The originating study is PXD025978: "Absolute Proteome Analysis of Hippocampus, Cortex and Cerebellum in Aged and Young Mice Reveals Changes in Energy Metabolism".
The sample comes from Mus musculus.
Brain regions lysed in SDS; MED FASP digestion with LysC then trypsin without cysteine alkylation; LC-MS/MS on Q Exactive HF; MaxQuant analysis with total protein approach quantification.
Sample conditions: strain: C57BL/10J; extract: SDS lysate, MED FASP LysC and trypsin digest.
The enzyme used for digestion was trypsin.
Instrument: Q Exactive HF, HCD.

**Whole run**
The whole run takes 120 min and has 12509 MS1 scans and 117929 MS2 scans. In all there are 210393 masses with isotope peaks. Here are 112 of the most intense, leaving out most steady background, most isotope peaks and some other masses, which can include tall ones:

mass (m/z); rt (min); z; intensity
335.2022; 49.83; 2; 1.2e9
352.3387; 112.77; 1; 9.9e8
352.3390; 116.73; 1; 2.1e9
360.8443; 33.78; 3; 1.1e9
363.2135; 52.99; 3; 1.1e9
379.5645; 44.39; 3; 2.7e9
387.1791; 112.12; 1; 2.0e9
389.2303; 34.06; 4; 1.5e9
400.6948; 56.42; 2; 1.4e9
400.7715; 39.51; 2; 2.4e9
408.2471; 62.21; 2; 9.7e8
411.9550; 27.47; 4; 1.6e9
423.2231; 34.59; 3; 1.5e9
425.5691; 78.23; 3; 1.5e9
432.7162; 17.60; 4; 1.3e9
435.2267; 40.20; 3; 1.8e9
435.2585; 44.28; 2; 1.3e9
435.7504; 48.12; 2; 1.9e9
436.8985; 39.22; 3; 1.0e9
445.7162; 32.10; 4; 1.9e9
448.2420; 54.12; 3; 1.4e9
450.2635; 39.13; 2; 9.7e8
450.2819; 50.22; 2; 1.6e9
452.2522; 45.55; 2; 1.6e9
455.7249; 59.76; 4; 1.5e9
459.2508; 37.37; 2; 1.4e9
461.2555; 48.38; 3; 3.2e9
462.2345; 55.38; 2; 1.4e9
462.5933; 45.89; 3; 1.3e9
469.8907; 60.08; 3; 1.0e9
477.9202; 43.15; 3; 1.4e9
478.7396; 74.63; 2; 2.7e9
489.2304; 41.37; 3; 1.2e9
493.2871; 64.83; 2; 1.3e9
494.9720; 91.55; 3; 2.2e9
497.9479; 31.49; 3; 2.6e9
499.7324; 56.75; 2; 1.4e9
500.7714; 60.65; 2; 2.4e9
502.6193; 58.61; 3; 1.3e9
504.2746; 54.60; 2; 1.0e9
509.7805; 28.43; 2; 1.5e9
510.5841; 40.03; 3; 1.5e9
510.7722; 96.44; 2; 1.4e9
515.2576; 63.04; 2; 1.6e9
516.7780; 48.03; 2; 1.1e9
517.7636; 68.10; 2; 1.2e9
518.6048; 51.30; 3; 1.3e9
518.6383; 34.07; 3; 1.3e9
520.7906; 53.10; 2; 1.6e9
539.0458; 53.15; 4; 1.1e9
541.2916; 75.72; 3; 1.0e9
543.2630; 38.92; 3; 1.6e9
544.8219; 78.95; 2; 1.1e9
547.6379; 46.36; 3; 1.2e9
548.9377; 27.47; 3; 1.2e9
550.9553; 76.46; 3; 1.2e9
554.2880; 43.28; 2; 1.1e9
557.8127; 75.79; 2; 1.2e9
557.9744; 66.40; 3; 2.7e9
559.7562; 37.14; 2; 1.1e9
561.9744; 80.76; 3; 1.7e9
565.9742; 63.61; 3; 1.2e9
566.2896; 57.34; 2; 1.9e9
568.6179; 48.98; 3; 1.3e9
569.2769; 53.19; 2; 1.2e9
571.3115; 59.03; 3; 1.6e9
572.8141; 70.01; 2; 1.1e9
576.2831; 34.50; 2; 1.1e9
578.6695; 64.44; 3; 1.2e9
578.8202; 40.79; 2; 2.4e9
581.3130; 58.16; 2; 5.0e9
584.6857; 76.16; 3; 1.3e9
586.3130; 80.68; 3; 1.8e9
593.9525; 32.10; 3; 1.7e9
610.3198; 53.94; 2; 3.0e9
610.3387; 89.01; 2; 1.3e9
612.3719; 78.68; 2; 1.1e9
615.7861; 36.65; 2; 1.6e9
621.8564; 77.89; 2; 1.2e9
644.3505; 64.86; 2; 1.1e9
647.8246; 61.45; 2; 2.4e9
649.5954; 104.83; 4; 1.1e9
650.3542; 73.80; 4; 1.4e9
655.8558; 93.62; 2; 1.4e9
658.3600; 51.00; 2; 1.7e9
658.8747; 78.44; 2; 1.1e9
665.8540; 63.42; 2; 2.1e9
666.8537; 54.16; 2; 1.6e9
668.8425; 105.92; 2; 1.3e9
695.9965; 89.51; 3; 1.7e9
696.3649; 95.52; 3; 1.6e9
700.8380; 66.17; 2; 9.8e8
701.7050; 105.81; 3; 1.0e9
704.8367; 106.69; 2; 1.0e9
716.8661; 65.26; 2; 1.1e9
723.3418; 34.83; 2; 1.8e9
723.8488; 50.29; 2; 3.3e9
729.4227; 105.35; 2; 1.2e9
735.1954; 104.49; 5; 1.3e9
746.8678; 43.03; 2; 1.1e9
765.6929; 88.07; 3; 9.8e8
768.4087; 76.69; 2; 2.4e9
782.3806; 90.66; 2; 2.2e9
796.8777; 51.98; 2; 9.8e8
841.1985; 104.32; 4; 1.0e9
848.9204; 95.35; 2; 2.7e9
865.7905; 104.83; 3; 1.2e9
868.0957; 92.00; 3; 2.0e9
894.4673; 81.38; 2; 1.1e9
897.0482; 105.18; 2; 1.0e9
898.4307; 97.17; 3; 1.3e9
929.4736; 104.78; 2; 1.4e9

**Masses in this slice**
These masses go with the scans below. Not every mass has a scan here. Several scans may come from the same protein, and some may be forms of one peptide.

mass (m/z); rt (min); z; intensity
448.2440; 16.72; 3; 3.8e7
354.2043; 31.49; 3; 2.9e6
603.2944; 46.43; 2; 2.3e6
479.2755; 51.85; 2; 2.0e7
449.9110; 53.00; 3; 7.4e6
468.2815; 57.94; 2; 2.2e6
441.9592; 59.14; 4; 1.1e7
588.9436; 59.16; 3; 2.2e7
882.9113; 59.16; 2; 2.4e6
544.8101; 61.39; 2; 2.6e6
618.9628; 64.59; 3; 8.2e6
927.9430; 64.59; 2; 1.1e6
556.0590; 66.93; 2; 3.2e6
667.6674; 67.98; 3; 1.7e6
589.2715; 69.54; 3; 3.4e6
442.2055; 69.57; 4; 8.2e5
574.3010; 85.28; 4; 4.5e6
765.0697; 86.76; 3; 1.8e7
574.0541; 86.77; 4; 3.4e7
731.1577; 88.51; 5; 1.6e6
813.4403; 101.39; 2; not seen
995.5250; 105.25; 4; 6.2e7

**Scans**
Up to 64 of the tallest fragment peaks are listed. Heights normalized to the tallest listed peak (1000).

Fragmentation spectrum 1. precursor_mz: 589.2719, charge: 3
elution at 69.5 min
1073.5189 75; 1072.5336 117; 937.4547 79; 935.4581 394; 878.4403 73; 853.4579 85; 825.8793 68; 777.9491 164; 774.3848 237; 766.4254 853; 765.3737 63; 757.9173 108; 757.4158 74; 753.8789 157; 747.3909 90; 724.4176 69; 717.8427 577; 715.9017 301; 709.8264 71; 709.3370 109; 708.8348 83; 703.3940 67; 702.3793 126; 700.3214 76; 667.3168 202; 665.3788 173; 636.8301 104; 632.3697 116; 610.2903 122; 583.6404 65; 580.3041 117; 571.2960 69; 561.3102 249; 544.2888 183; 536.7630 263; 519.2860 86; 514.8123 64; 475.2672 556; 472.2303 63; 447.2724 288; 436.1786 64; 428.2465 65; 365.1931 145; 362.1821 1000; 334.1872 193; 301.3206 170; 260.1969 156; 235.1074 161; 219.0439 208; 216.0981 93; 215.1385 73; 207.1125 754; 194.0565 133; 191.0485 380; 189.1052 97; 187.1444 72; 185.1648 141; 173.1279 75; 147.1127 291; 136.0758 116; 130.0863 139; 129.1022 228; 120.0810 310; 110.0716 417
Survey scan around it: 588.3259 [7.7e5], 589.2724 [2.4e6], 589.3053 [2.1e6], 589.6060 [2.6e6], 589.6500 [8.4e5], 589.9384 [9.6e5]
Leading candidate: N(deam)CLTNFHGMDLTRDK
Chance of being right: 90%
Ions assigned:
mz,ion
147.1127,y(1)
519.2860,y(4)
632.3697,y(5)
747.3909,y(6)
878.4403,y(7)
935.4581,y(8)
536.7630,y(9) 2+
610.2903,y(10) 2+
667.3168,y(11) 2+
717.8427,y(12) 2+
774.3848,y(13) 2+
825.8793,y(14) 2+
219.0439,b(2)
129.1022,y(1)-H2O
130.0863,y(1)-NH3
365.1931,y(6)-H2O 2+
708.8348,y(12)-H2O 2+
709.3370,y(12)-NH3 2+
765.3737,y(13)-H2O 2+
436.1786,b(8)-NH3 2+
191.0485,a(2)
110.0716,immonium H
120.0810,immonium F

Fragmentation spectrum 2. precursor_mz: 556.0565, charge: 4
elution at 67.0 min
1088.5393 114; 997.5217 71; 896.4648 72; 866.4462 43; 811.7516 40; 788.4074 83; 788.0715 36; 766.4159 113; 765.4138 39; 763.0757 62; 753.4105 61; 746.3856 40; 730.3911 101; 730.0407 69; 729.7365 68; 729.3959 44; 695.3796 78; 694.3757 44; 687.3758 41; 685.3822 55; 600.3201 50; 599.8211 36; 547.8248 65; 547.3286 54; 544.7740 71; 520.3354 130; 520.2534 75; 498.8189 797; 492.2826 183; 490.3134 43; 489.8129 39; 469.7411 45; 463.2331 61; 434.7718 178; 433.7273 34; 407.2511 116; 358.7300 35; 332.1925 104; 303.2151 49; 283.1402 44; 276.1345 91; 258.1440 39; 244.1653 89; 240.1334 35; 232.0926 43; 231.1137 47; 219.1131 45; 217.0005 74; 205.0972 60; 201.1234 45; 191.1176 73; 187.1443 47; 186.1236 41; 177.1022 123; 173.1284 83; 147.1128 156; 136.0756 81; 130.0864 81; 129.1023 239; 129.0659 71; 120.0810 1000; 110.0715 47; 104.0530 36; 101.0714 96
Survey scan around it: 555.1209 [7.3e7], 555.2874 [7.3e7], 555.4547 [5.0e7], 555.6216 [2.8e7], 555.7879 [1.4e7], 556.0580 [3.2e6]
Leading candidate: LRHIITVDGKPPTWSEFPK
Chance of being right: 75%
Ions assigned:
mz,ion
147.1128,y(1)
244.1653,y(2)
1088.5393,y(9)
544.7740,y(9) 2+
407.2511,b(3)
520.3354,b(4)
129.1023,y(1)-H2O
130.0864,y(1)-NH3
599.8211,y(10)-H2O 2+
358.7300,b(6)-H2O 2+
110.0715,immonium H
120.0810,immonium F
600.3201,y(10)-H2O 2+ isotope

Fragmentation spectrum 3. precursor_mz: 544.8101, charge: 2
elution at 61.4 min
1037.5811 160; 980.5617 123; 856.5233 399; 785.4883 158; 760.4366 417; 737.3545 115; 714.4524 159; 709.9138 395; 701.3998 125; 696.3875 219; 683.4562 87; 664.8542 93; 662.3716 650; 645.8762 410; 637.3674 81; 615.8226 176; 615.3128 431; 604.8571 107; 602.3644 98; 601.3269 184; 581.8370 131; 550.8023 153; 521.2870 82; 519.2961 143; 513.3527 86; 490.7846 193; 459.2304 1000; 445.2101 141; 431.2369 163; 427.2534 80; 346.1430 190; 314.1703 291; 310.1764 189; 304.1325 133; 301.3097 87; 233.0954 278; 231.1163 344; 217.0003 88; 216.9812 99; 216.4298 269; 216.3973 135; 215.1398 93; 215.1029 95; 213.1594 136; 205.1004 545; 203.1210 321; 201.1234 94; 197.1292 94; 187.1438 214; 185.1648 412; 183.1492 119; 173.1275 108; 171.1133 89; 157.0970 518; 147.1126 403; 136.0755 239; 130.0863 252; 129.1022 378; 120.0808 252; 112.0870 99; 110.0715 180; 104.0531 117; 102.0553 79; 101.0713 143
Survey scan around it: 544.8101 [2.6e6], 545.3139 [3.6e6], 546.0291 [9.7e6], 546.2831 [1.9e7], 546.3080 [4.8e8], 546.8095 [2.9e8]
Leading candidate: TMAAVQALGVK
Chance of being right: 75%
Ions assigned:
mz,ion
147.1126,y(1)
714.4524,y(7)
785.4883,y(8)
856.5233,y(9)
233.0954,b(2)
304.1325,b(3)
129.1022,y(1)-H2O
130.0863,y(1)-NH3
205.1004,a(2)
101.0713,immonium Q
104.0531,immonium M

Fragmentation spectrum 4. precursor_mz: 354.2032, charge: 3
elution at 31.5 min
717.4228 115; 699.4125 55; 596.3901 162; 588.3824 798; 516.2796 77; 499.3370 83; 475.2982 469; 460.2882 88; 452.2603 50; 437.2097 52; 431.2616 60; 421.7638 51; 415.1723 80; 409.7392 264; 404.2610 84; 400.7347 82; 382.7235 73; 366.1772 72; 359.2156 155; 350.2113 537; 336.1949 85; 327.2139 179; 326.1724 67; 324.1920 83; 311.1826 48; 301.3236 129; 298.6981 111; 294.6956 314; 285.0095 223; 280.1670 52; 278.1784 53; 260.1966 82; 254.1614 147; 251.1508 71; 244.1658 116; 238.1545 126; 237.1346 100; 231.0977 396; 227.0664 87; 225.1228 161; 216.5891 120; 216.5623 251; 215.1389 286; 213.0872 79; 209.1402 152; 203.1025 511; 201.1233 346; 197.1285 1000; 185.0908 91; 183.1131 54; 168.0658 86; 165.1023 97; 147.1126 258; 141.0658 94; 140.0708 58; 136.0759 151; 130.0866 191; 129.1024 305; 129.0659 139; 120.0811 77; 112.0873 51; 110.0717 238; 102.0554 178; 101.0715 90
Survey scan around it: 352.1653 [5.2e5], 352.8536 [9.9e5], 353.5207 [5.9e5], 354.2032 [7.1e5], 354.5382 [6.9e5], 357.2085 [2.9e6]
Leading candidate: ELTELARTK
Chance of being right: 99%
Ions assigned:
mz,ion
147.1126,y(1)
404.2610,y(3)
475.2982,y(4)
238.1545,y(4) 2+
588.3824,y(5)
294.6956,y(5) 2+
717.4228,y(6)
359.2156,y(6) 2+
409.7392,y(7) 2+
129.1024,y(1)-H2O
130.0866,y(1)-NH3
699.4125,y(6)-H2O
350.2113,y(6)-H2O 2+
400.7347,y(7)-H2O 2+
225.1228,b(2)-H2O
326.1724,b(3)-H2O
102.0554,a(1)
215.1389,a(2)
112.0873,immonium R-NH3

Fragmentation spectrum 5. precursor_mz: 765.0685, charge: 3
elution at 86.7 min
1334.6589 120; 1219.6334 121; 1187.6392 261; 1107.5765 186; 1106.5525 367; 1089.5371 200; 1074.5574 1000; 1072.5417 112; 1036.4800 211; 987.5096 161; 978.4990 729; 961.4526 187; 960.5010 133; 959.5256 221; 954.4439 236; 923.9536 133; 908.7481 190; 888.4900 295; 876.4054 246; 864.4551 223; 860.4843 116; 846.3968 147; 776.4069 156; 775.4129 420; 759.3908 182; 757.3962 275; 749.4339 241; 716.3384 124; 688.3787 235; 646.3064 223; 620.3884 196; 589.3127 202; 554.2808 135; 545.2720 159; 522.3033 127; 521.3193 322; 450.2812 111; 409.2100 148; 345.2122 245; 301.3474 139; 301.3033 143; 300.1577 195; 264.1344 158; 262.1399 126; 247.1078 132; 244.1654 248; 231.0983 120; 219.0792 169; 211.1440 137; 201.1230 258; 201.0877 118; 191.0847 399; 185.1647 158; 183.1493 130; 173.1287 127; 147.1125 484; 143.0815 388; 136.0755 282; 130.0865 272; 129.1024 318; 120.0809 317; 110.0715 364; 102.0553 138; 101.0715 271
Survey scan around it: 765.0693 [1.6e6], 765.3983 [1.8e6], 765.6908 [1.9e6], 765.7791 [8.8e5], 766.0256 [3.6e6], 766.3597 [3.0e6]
Leading candidate: GRVFEVSLADLQNDEVAFRK
Chance of being right: 99%
Ions assigned:
mz,ion
147.1125,y(1)
450.2812,y(3)
521.3193,y(4)
620.3884,y(5)
749.4339,y(6)
864.4551,y(7)
978.4990,y(8)
1106.5525,y(9)
1219.6334,y(10)
1334.6589,y(11)
589.3127,b(5)
688.3787,b(6)
775.4129,b(7)
888.4900,b(8)
959.5256,b(9)
1074.5574,b(10)
1187.6392,b(11)
129.1024,y(1)-H2O
130.0865,y(1)-NH3
960.5010,y(8)-H2O
1089.5371,y(9)-NH3
545.2720,y(9)-NH3 2+
757.3962,b(7)-H2O
759.3908,prec-NH3 3+
173.1287,SL-CO internal
201.1230,SL internal
101.0715,immonium Q
102.0553,immonium E
120.0809,immonium F

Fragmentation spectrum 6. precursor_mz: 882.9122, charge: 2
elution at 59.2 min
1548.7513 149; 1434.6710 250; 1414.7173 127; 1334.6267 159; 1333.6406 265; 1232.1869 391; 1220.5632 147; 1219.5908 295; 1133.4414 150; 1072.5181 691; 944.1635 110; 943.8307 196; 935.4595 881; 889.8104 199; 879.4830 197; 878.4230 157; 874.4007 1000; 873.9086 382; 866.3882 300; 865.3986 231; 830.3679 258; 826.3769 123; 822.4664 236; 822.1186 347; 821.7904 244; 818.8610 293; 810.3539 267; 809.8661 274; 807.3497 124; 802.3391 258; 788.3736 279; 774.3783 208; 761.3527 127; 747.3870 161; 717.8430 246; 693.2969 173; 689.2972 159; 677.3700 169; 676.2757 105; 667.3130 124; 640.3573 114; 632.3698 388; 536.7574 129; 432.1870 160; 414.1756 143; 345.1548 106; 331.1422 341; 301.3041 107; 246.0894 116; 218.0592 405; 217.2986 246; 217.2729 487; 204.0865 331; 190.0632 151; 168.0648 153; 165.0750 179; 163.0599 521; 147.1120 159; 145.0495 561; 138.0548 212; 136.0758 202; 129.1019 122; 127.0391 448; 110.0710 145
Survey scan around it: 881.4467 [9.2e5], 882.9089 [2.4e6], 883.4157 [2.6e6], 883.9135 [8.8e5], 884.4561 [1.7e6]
Against scan 1, this peptide measures about 0.98 Da lighter. Recurring here: that scan's y(5), y(6), y(7), y(8), y(9) 2+, y(11) 2+, y(12) 2+ and y(13) 2+. Shifted by that mass: scan 1's b(2) to 218.0592.
Leading candidate: NCLTNFHGMDLTRDK
Chance of being right: 99%
Ions assigned:
mz,ion
147.1120,y(1)
632.3698,y(5)
747.3870,y(6)
878.4230,y(7)
935.4595,y(8)
1072.5181,y(9)
536.7574,y(9) 2+
1219.5908,y(10)
1333.6406,y(11)
667.3130,y(11) 2+
1434.6710,y(12)
717.8430,y(12) 2+
774.3783,y(13) 2+
218.0592,b(2)
331.1422,b(3)
432.1870,b(4)
693.2969,b(6)
830.3679,b(7)
1133.4414,b(10)
809.8661,b(14) 2+
129.1019,y(1)-H2O
414.1756,b(4)-H2O
676.2757,b(6)-NH3
190.0632,a(2)
873.9086,prec-H2O 2+
874.4007,prec-NH3 2+
110.0710,immonium H

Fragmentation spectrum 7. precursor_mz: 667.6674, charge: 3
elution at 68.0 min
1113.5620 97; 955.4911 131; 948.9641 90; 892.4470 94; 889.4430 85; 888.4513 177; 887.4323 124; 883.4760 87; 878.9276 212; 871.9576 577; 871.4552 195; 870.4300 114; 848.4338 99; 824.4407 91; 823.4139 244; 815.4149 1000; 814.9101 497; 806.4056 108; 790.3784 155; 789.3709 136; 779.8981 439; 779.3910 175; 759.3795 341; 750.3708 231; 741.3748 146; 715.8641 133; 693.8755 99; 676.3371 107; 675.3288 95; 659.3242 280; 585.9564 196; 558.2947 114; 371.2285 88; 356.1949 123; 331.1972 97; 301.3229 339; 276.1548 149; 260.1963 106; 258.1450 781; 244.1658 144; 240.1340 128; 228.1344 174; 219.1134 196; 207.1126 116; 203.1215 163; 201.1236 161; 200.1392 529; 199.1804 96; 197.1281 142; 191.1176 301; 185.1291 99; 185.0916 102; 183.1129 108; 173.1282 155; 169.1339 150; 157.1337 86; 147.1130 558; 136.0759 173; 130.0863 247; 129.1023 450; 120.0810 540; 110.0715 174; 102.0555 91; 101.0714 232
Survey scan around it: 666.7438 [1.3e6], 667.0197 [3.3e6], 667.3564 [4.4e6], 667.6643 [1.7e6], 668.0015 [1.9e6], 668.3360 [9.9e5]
Leading candidate: AFSPVASVESASGETLHSPK
Chance of being right: 90%
Ions assigned:
mz,ion
147.1130,y(1)
244.1658,y(2)
331.1972,y(3)
955.4911,y(9)
1113.5620,y(11)
750.3708,y(15) 2+
848.4338,y(17) 2+
219.1134,b(2)
888.4513,b(9)
129.1023,y(1)-H2O
130.0863,y(1)-NH3
741.3748,y(15)-H2O 2+
870.4300,b(9)-H2O
191.1176,a(2)
240.1340,VAS-H2O internal
258.1450,VAS internal
102.0555,immonium E
110.0715,immonium H
120.0810,immonium F

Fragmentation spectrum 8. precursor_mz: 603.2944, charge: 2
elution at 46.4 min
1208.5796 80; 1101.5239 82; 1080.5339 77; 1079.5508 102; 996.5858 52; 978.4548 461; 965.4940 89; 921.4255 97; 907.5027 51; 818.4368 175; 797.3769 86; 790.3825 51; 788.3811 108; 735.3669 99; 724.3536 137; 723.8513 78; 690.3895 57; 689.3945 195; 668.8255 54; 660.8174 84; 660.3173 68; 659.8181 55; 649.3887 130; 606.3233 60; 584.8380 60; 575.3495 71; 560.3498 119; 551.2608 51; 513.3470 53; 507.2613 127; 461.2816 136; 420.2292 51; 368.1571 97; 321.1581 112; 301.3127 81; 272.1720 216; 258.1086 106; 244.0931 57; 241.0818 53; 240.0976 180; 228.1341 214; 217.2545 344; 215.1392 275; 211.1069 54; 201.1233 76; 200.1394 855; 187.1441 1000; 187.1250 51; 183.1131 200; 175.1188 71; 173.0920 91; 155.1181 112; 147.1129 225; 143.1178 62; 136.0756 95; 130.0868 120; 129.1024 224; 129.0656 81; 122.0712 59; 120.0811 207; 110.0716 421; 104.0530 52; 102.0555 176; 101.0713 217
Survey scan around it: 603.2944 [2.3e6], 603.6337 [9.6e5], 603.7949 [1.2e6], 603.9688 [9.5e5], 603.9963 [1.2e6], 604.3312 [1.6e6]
Leading candidate: NLGGEEVSVACK
Chance of being right: 99%
Ions assigned:
mz,ion
147.1129,y(1)
321.1581,y(3)
420.2292,y(4)
507.2613,y(5)
606.3233,y(6)
735.3669,y(7)
921.4255,y(9)
978.4548,y(10)
228.1341,b(2)
129.1024,y(1)-H2O
130.0868,y(1)-NH3
211.1069,b(2)-NH3
200.1394,a(2)
244.0931,GGE internal
102.0555,immonium E

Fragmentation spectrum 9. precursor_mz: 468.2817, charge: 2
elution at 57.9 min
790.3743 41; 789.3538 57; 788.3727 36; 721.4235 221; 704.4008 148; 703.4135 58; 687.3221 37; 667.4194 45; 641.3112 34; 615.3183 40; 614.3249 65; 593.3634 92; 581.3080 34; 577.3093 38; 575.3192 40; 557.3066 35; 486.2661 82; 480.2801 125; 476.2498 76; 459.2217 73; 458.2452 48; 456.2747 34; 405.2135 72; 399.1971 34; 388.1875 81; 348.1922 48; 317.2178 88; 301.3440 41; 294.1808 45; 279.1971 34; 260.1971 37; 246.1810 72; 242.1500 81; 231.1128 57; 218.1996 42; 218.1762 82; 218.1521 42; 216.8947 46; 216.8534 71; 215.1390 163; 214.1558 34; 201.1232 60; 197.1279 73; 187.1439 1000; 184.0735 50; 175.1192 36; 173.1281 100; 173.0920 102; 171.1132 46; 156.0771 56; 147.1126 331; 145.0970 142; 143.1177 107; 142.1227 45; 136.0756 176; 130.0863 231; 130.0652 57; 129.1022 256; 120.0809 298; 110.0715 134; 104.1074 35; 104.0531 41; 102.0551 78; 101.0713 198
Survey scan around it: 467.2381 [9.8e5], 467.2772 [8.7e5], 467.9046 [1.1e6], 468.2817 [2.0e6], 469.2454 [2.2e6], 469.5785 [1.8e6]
Leading candidate: TIQLYAVK
Chance of being right: 99%
Ions assigned:
mz,ion
147.1126,y(1)
246.1810,y(2)
317.2178,y(3)
480.2801,y(4)
593.3634,y(5)
721.4235,y(6)
215.1390,b(2)
129.1022,y(1)-H2O
130.0863,y(1)-NH3
704.4008,y(6)-NH3
197.1279,b(2)-H2O
187.1439,a(2)
143.1177,AV-CO internal
171.1132,AV internal
214.1558,IQ-CO internal
242.1500,IQ internal
348.1922,LYA internal
405.2135,QLY internal
476.2498,QLYA internal
101.0713,immonium Q
136.0756,immonium Y

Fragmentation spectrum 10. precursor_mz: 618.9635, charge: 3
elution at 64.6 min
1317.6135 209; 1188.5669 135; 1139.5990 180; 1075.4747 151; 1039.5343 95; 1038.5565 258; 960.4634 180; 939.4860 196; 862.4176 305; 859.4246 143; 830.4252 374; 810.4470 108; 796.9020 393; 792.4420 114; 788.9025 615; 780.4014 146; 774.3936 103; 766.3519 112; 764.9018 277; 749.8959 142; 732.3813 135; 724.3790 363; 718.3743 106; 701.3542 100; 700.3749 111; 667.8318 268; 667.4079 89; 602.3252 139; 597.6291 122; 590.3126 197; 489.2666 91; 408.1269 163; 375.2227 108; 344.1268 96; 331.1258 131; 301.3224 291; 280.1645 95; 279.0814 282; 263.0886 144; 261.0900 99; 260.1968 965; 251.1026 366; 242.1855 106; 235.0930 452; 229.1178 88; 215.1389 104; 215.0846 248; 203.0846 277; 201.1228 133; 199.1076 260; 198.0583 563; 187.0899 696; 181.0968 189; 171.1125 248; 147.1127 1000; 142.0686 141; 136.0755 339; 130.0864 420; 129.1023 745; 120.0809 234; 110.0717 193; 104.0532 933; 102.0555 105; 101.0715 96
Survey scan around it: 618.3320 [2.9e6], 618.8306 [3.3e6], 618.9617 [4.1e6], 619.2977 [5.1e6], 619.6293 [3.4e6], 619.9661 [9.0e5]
Leading candidate: MM(ox)EIMTREVQTNDLK
Chance of being right: 85%
Other candidates: M(ox)MEIMTREVQTNDLK (10%)
Ions assigned (first sequence):
mz,ion
147.1127,y(1)
260.1968,y(2)
375.2227,y(3)
489.2666,y(4)
590.3126,y(5)
718.3743,y(6)
602.3252,y(10) 2+
667.8318,y(11) 2+
724.3790,y(12) 2+
788.9025,y(13) 2+
862.4176,y(14) 2+
279.0814,b(2)
408.1269,b(3)
129.1023,y(1)-H2O
130.0864,y(1)-NH3
242.1855,y(2)-H2O
701.3542,y(6)-NH3
780.4014,y(13)-NH3 2+
830.4252,y(14)-CH4SO 2+
215.0846,b(2)-CH4SO
344.1268,b(3)-CH4SO
597.6291,prec-CH4SO 3+
331.1258,TND internal
101.0715,immonium Q
102.0555,immonium E
104.0532,immonium M

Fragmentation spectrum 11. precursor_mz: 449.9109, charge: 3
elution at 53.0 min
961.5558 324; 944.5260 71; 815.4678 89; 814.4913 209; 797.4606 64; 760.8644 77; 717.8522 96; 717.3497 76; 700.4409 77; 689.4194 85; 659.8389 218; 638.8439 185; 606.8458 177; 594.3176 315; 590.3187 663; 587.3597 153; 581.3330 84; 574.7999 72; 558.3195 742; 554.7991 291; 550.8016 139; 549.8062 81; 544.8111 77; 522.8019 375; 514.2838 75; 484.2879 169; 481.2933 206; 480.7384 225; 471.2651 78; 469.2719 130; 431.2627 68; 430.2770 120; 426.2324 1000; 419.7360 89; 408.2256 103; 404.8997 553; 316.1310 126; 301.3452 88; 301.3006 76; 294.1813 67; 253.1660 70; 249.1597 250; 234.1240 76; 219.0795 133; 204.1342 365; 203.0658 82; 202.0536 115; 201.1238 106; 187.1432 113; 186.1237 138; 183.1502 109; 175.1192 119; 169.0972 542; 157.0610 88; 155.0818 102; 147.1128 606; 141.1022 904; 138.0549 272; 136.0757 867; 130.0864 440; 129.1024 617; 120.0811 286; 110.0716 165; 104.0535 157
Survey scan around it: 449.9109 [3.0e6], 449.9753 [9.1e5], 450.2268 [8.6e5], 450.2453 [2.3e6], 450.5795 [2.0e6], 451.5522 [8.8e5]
Leading candidate: APAM(ox)FNIRNIGK
Chance of being right: 99%
Ions assigned:
mz,ion
147.1128,y(1)
204.1342,y(2)
431.2627,y(4)
587.3597,y(5)
294.1813,y(5) 2+
700.4409,y(6)
814.4913,y(7)
961.5558,y(8)
554.7991,y(9) 2+
590.3187,y(10) 2+
638.8439,y(11) 2+
426.2324,y(11) 3+
169.0972,b(2)
129.1024,y(1)-H2O
130.0864,y(1)-NH3
186.1237,y(2)-H2O
797.4606,y(7)-NH3
944.5260,y(8)-NH3
522.8019,y(9)-CH4SO 2+
558.3195,y(10)-CH4SO 2+
606.8458,y(11)-CH4SO 2+
141.1022,a(2)
316.1310,PAM(ox) internal
104.0535,immonium M
120.0811,immonium F

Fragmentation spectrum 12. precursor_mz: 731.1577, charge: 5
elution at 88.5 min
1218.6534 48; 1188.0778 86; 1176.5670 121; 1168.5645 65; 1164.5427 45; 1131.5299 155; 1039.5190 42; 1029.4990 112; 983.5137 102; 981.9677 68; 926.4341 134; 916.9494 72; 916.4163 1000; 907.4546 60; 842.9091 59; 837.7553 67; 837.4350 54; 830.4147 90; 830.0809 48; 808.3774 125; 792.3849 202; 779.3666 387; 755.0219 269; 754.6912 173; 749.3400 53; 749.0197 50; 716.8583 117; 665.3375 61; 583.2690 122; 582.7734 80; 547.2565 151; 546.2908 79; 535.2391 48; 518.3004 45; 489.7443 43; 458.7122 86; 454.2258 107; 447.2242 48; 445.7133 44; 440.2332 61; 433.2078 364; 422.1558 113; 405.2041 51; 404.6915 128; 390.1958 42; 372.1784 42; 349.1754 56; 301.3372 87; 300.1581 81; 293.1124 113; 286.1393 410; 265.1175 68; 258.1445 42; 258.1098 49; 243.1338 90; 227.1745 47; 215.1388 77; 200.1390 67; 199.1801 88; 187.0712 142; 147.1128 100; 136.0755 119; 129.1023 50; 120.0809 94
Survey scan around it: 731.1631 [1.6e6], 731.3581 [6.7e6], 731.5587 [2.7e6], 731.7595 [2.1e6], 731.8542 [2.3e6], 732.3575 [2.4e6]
Leading candidate: no reliable match
Some peaks fit a peptide that may have been co-isolated: YEELFPAFSDSR (2+, m/z 730.84): b(2) 293.1124, b(3) 422.1558, b(4) 535.2391, b(6) 779.3666, y(8) 926.4341, y(9) 1039.5190, y(10) 1168.5645

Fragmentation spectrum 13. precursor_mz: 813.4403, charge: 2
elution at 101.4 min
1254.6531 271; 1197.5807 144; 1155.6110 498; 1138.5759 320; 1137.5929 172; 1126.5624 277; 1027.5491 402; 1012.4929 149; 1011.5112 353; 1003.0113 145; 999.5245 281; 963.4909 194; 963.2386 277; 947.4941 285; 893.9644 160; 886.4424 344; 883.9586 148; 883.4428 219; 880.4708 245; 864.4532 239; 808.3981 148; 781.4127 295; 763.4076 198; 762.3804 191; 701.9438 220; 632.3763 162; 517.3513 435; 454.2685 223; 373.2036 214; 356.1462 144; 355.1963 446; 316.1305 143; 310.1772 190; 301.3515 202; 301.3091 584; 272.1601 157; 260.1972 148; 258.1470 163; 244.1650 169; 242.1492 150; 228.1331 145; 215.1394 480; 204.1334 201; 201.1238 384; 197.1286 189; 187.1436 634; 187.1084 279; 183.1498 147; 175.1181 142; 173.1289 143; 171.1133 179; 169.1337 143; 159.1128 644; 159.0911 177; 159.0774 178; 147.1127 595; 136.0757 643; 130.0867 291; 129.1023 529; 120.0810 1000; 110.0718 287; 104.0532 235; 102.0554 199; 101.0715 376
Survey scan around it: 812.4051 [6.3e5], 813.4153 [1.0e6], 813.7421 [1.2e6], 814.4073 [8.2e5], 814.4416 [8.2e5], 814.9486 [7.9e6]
Leading candidate: no peptide assigned

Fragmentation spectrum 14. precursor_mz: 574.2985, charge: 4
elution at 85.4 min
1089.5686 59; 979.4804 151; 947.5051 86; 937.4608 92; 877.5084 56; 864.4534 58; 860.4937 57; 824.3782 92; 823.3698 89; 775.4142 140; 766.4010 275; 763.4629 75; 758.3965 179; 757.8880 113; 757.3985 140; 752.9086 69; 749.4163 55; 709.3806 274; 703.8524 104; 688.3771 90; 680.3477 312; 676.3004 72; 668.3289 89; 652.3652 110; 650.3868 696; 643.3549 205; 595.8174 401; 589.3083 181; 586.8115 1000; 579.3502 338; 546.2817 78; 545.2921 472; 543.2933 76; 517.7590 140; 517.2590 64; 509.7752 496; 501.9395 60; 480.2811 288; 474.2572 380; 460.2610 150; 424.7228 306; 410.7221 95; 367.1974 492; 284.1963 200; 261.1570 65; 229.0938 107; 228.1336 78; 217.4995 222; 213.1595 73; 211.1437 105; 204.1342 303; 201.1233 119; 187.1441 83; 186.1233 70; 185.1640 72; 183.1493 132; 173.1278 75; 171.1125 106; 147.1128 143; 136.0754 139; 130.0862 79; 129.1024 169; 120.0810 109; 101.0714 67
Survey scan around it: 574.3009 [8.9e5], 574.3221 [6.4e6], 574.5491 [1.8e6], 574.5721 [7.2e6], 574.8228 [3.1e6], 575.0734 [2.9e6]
Relative to scan 5, this peptide measures about 0.98 Da heavier. Shared peaks include scan 5's b(5), b(6), b(7), y(1) and y(7). Moved by the same mass: that scan's y(8) to 979.4804.
Leading candidate: GRVFEVSLADLQN(deam)DEVAFRK
Chance of being right: 90%
Ions assigned:
mz,ion
147.1128,y(1)
864.4534,y(7)
979.4804,y(8)
668.3289,y(11) 2+
703.8524,y(12) 2+
460.2610,b(4)
589.3083,b(5)
688.3771,b(6)
775.4142,b(7)
129.1024,y(1)-H2O
130.0862,y(1)-NH3
757.3985,b(7)-H2O
101.0714,immonium Q
120.0810,immonium F

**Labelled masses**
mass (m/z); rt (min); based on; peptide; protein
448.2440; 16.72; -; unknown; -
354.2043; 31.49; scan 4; ELTELARTK; Acsl3
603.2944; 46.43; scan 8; NLGGEEVSVACK; Ahsg
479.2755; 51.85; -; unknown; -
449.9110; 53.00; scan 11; APAM(ox)FNIRNIGK; Rps3a
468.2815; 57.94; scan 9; TIQLYAVK; Cog5
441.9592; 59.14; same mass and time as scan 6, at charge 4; NCLTNFHGMDLTRDK; Rps3a
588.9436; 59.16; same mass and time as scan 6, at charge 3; NCLTNFHGMDLTRDK; Rps3a
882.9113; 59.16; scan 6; NCLTNFHGMDLTRDK; Rps3a
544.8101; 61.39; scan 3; TMAAVQALGVK (uncertain); Acsl3, if the peptide is right
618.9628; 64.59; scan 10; MM(ox)EIMTREVQTNDLK (site uncertain); Rps3a
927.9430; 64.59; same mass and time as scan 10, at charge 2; MM(ox)EIMTREVQTNDLK (site uncertain); Rps3a
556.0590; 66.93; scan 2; LRHIITVDGKPPTWSEFPK (uncertain); Acsl3, if the peptide is right
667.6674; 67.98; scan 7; AFSPVASVESASGETLHSPK; Ahsg
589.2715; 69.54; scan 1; N(deam)CLTNFHGMDLTRDK; Rps3a
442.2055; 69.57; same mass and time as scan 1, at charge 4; N(deam)CLTNFHGMDLTRDK; Rps3a
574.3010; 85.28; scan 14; GRVFEVSLADLQN(deam)DEVAFRK; Rps3a
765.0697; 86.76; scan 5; GRVFEVSLADLQNDEVAFRK; Rps3a
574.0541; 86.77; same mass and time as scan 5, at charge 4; GRVFEVSLADLQNDEVAFRK; Rps3a
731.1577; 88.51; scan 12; unknown; -
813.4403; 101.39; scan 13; unknown; -
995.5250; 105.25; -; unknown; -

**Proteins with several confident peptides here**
- Scans 1, 5, 6, 10, 11 and 14: 4 peptides of Small ribosomal subunit protein eS1 (Rps3a, P97351). These scans cover residues 35-46, 64-83, 95-109 and 168-182 of its 264 residues.
- Scans 7 and 8: 2 peptides of Alpha-2-HS-glycoprotein (Ahsg, P29699). These scans cover residues 237-248 and 303-322 of its 345 residues.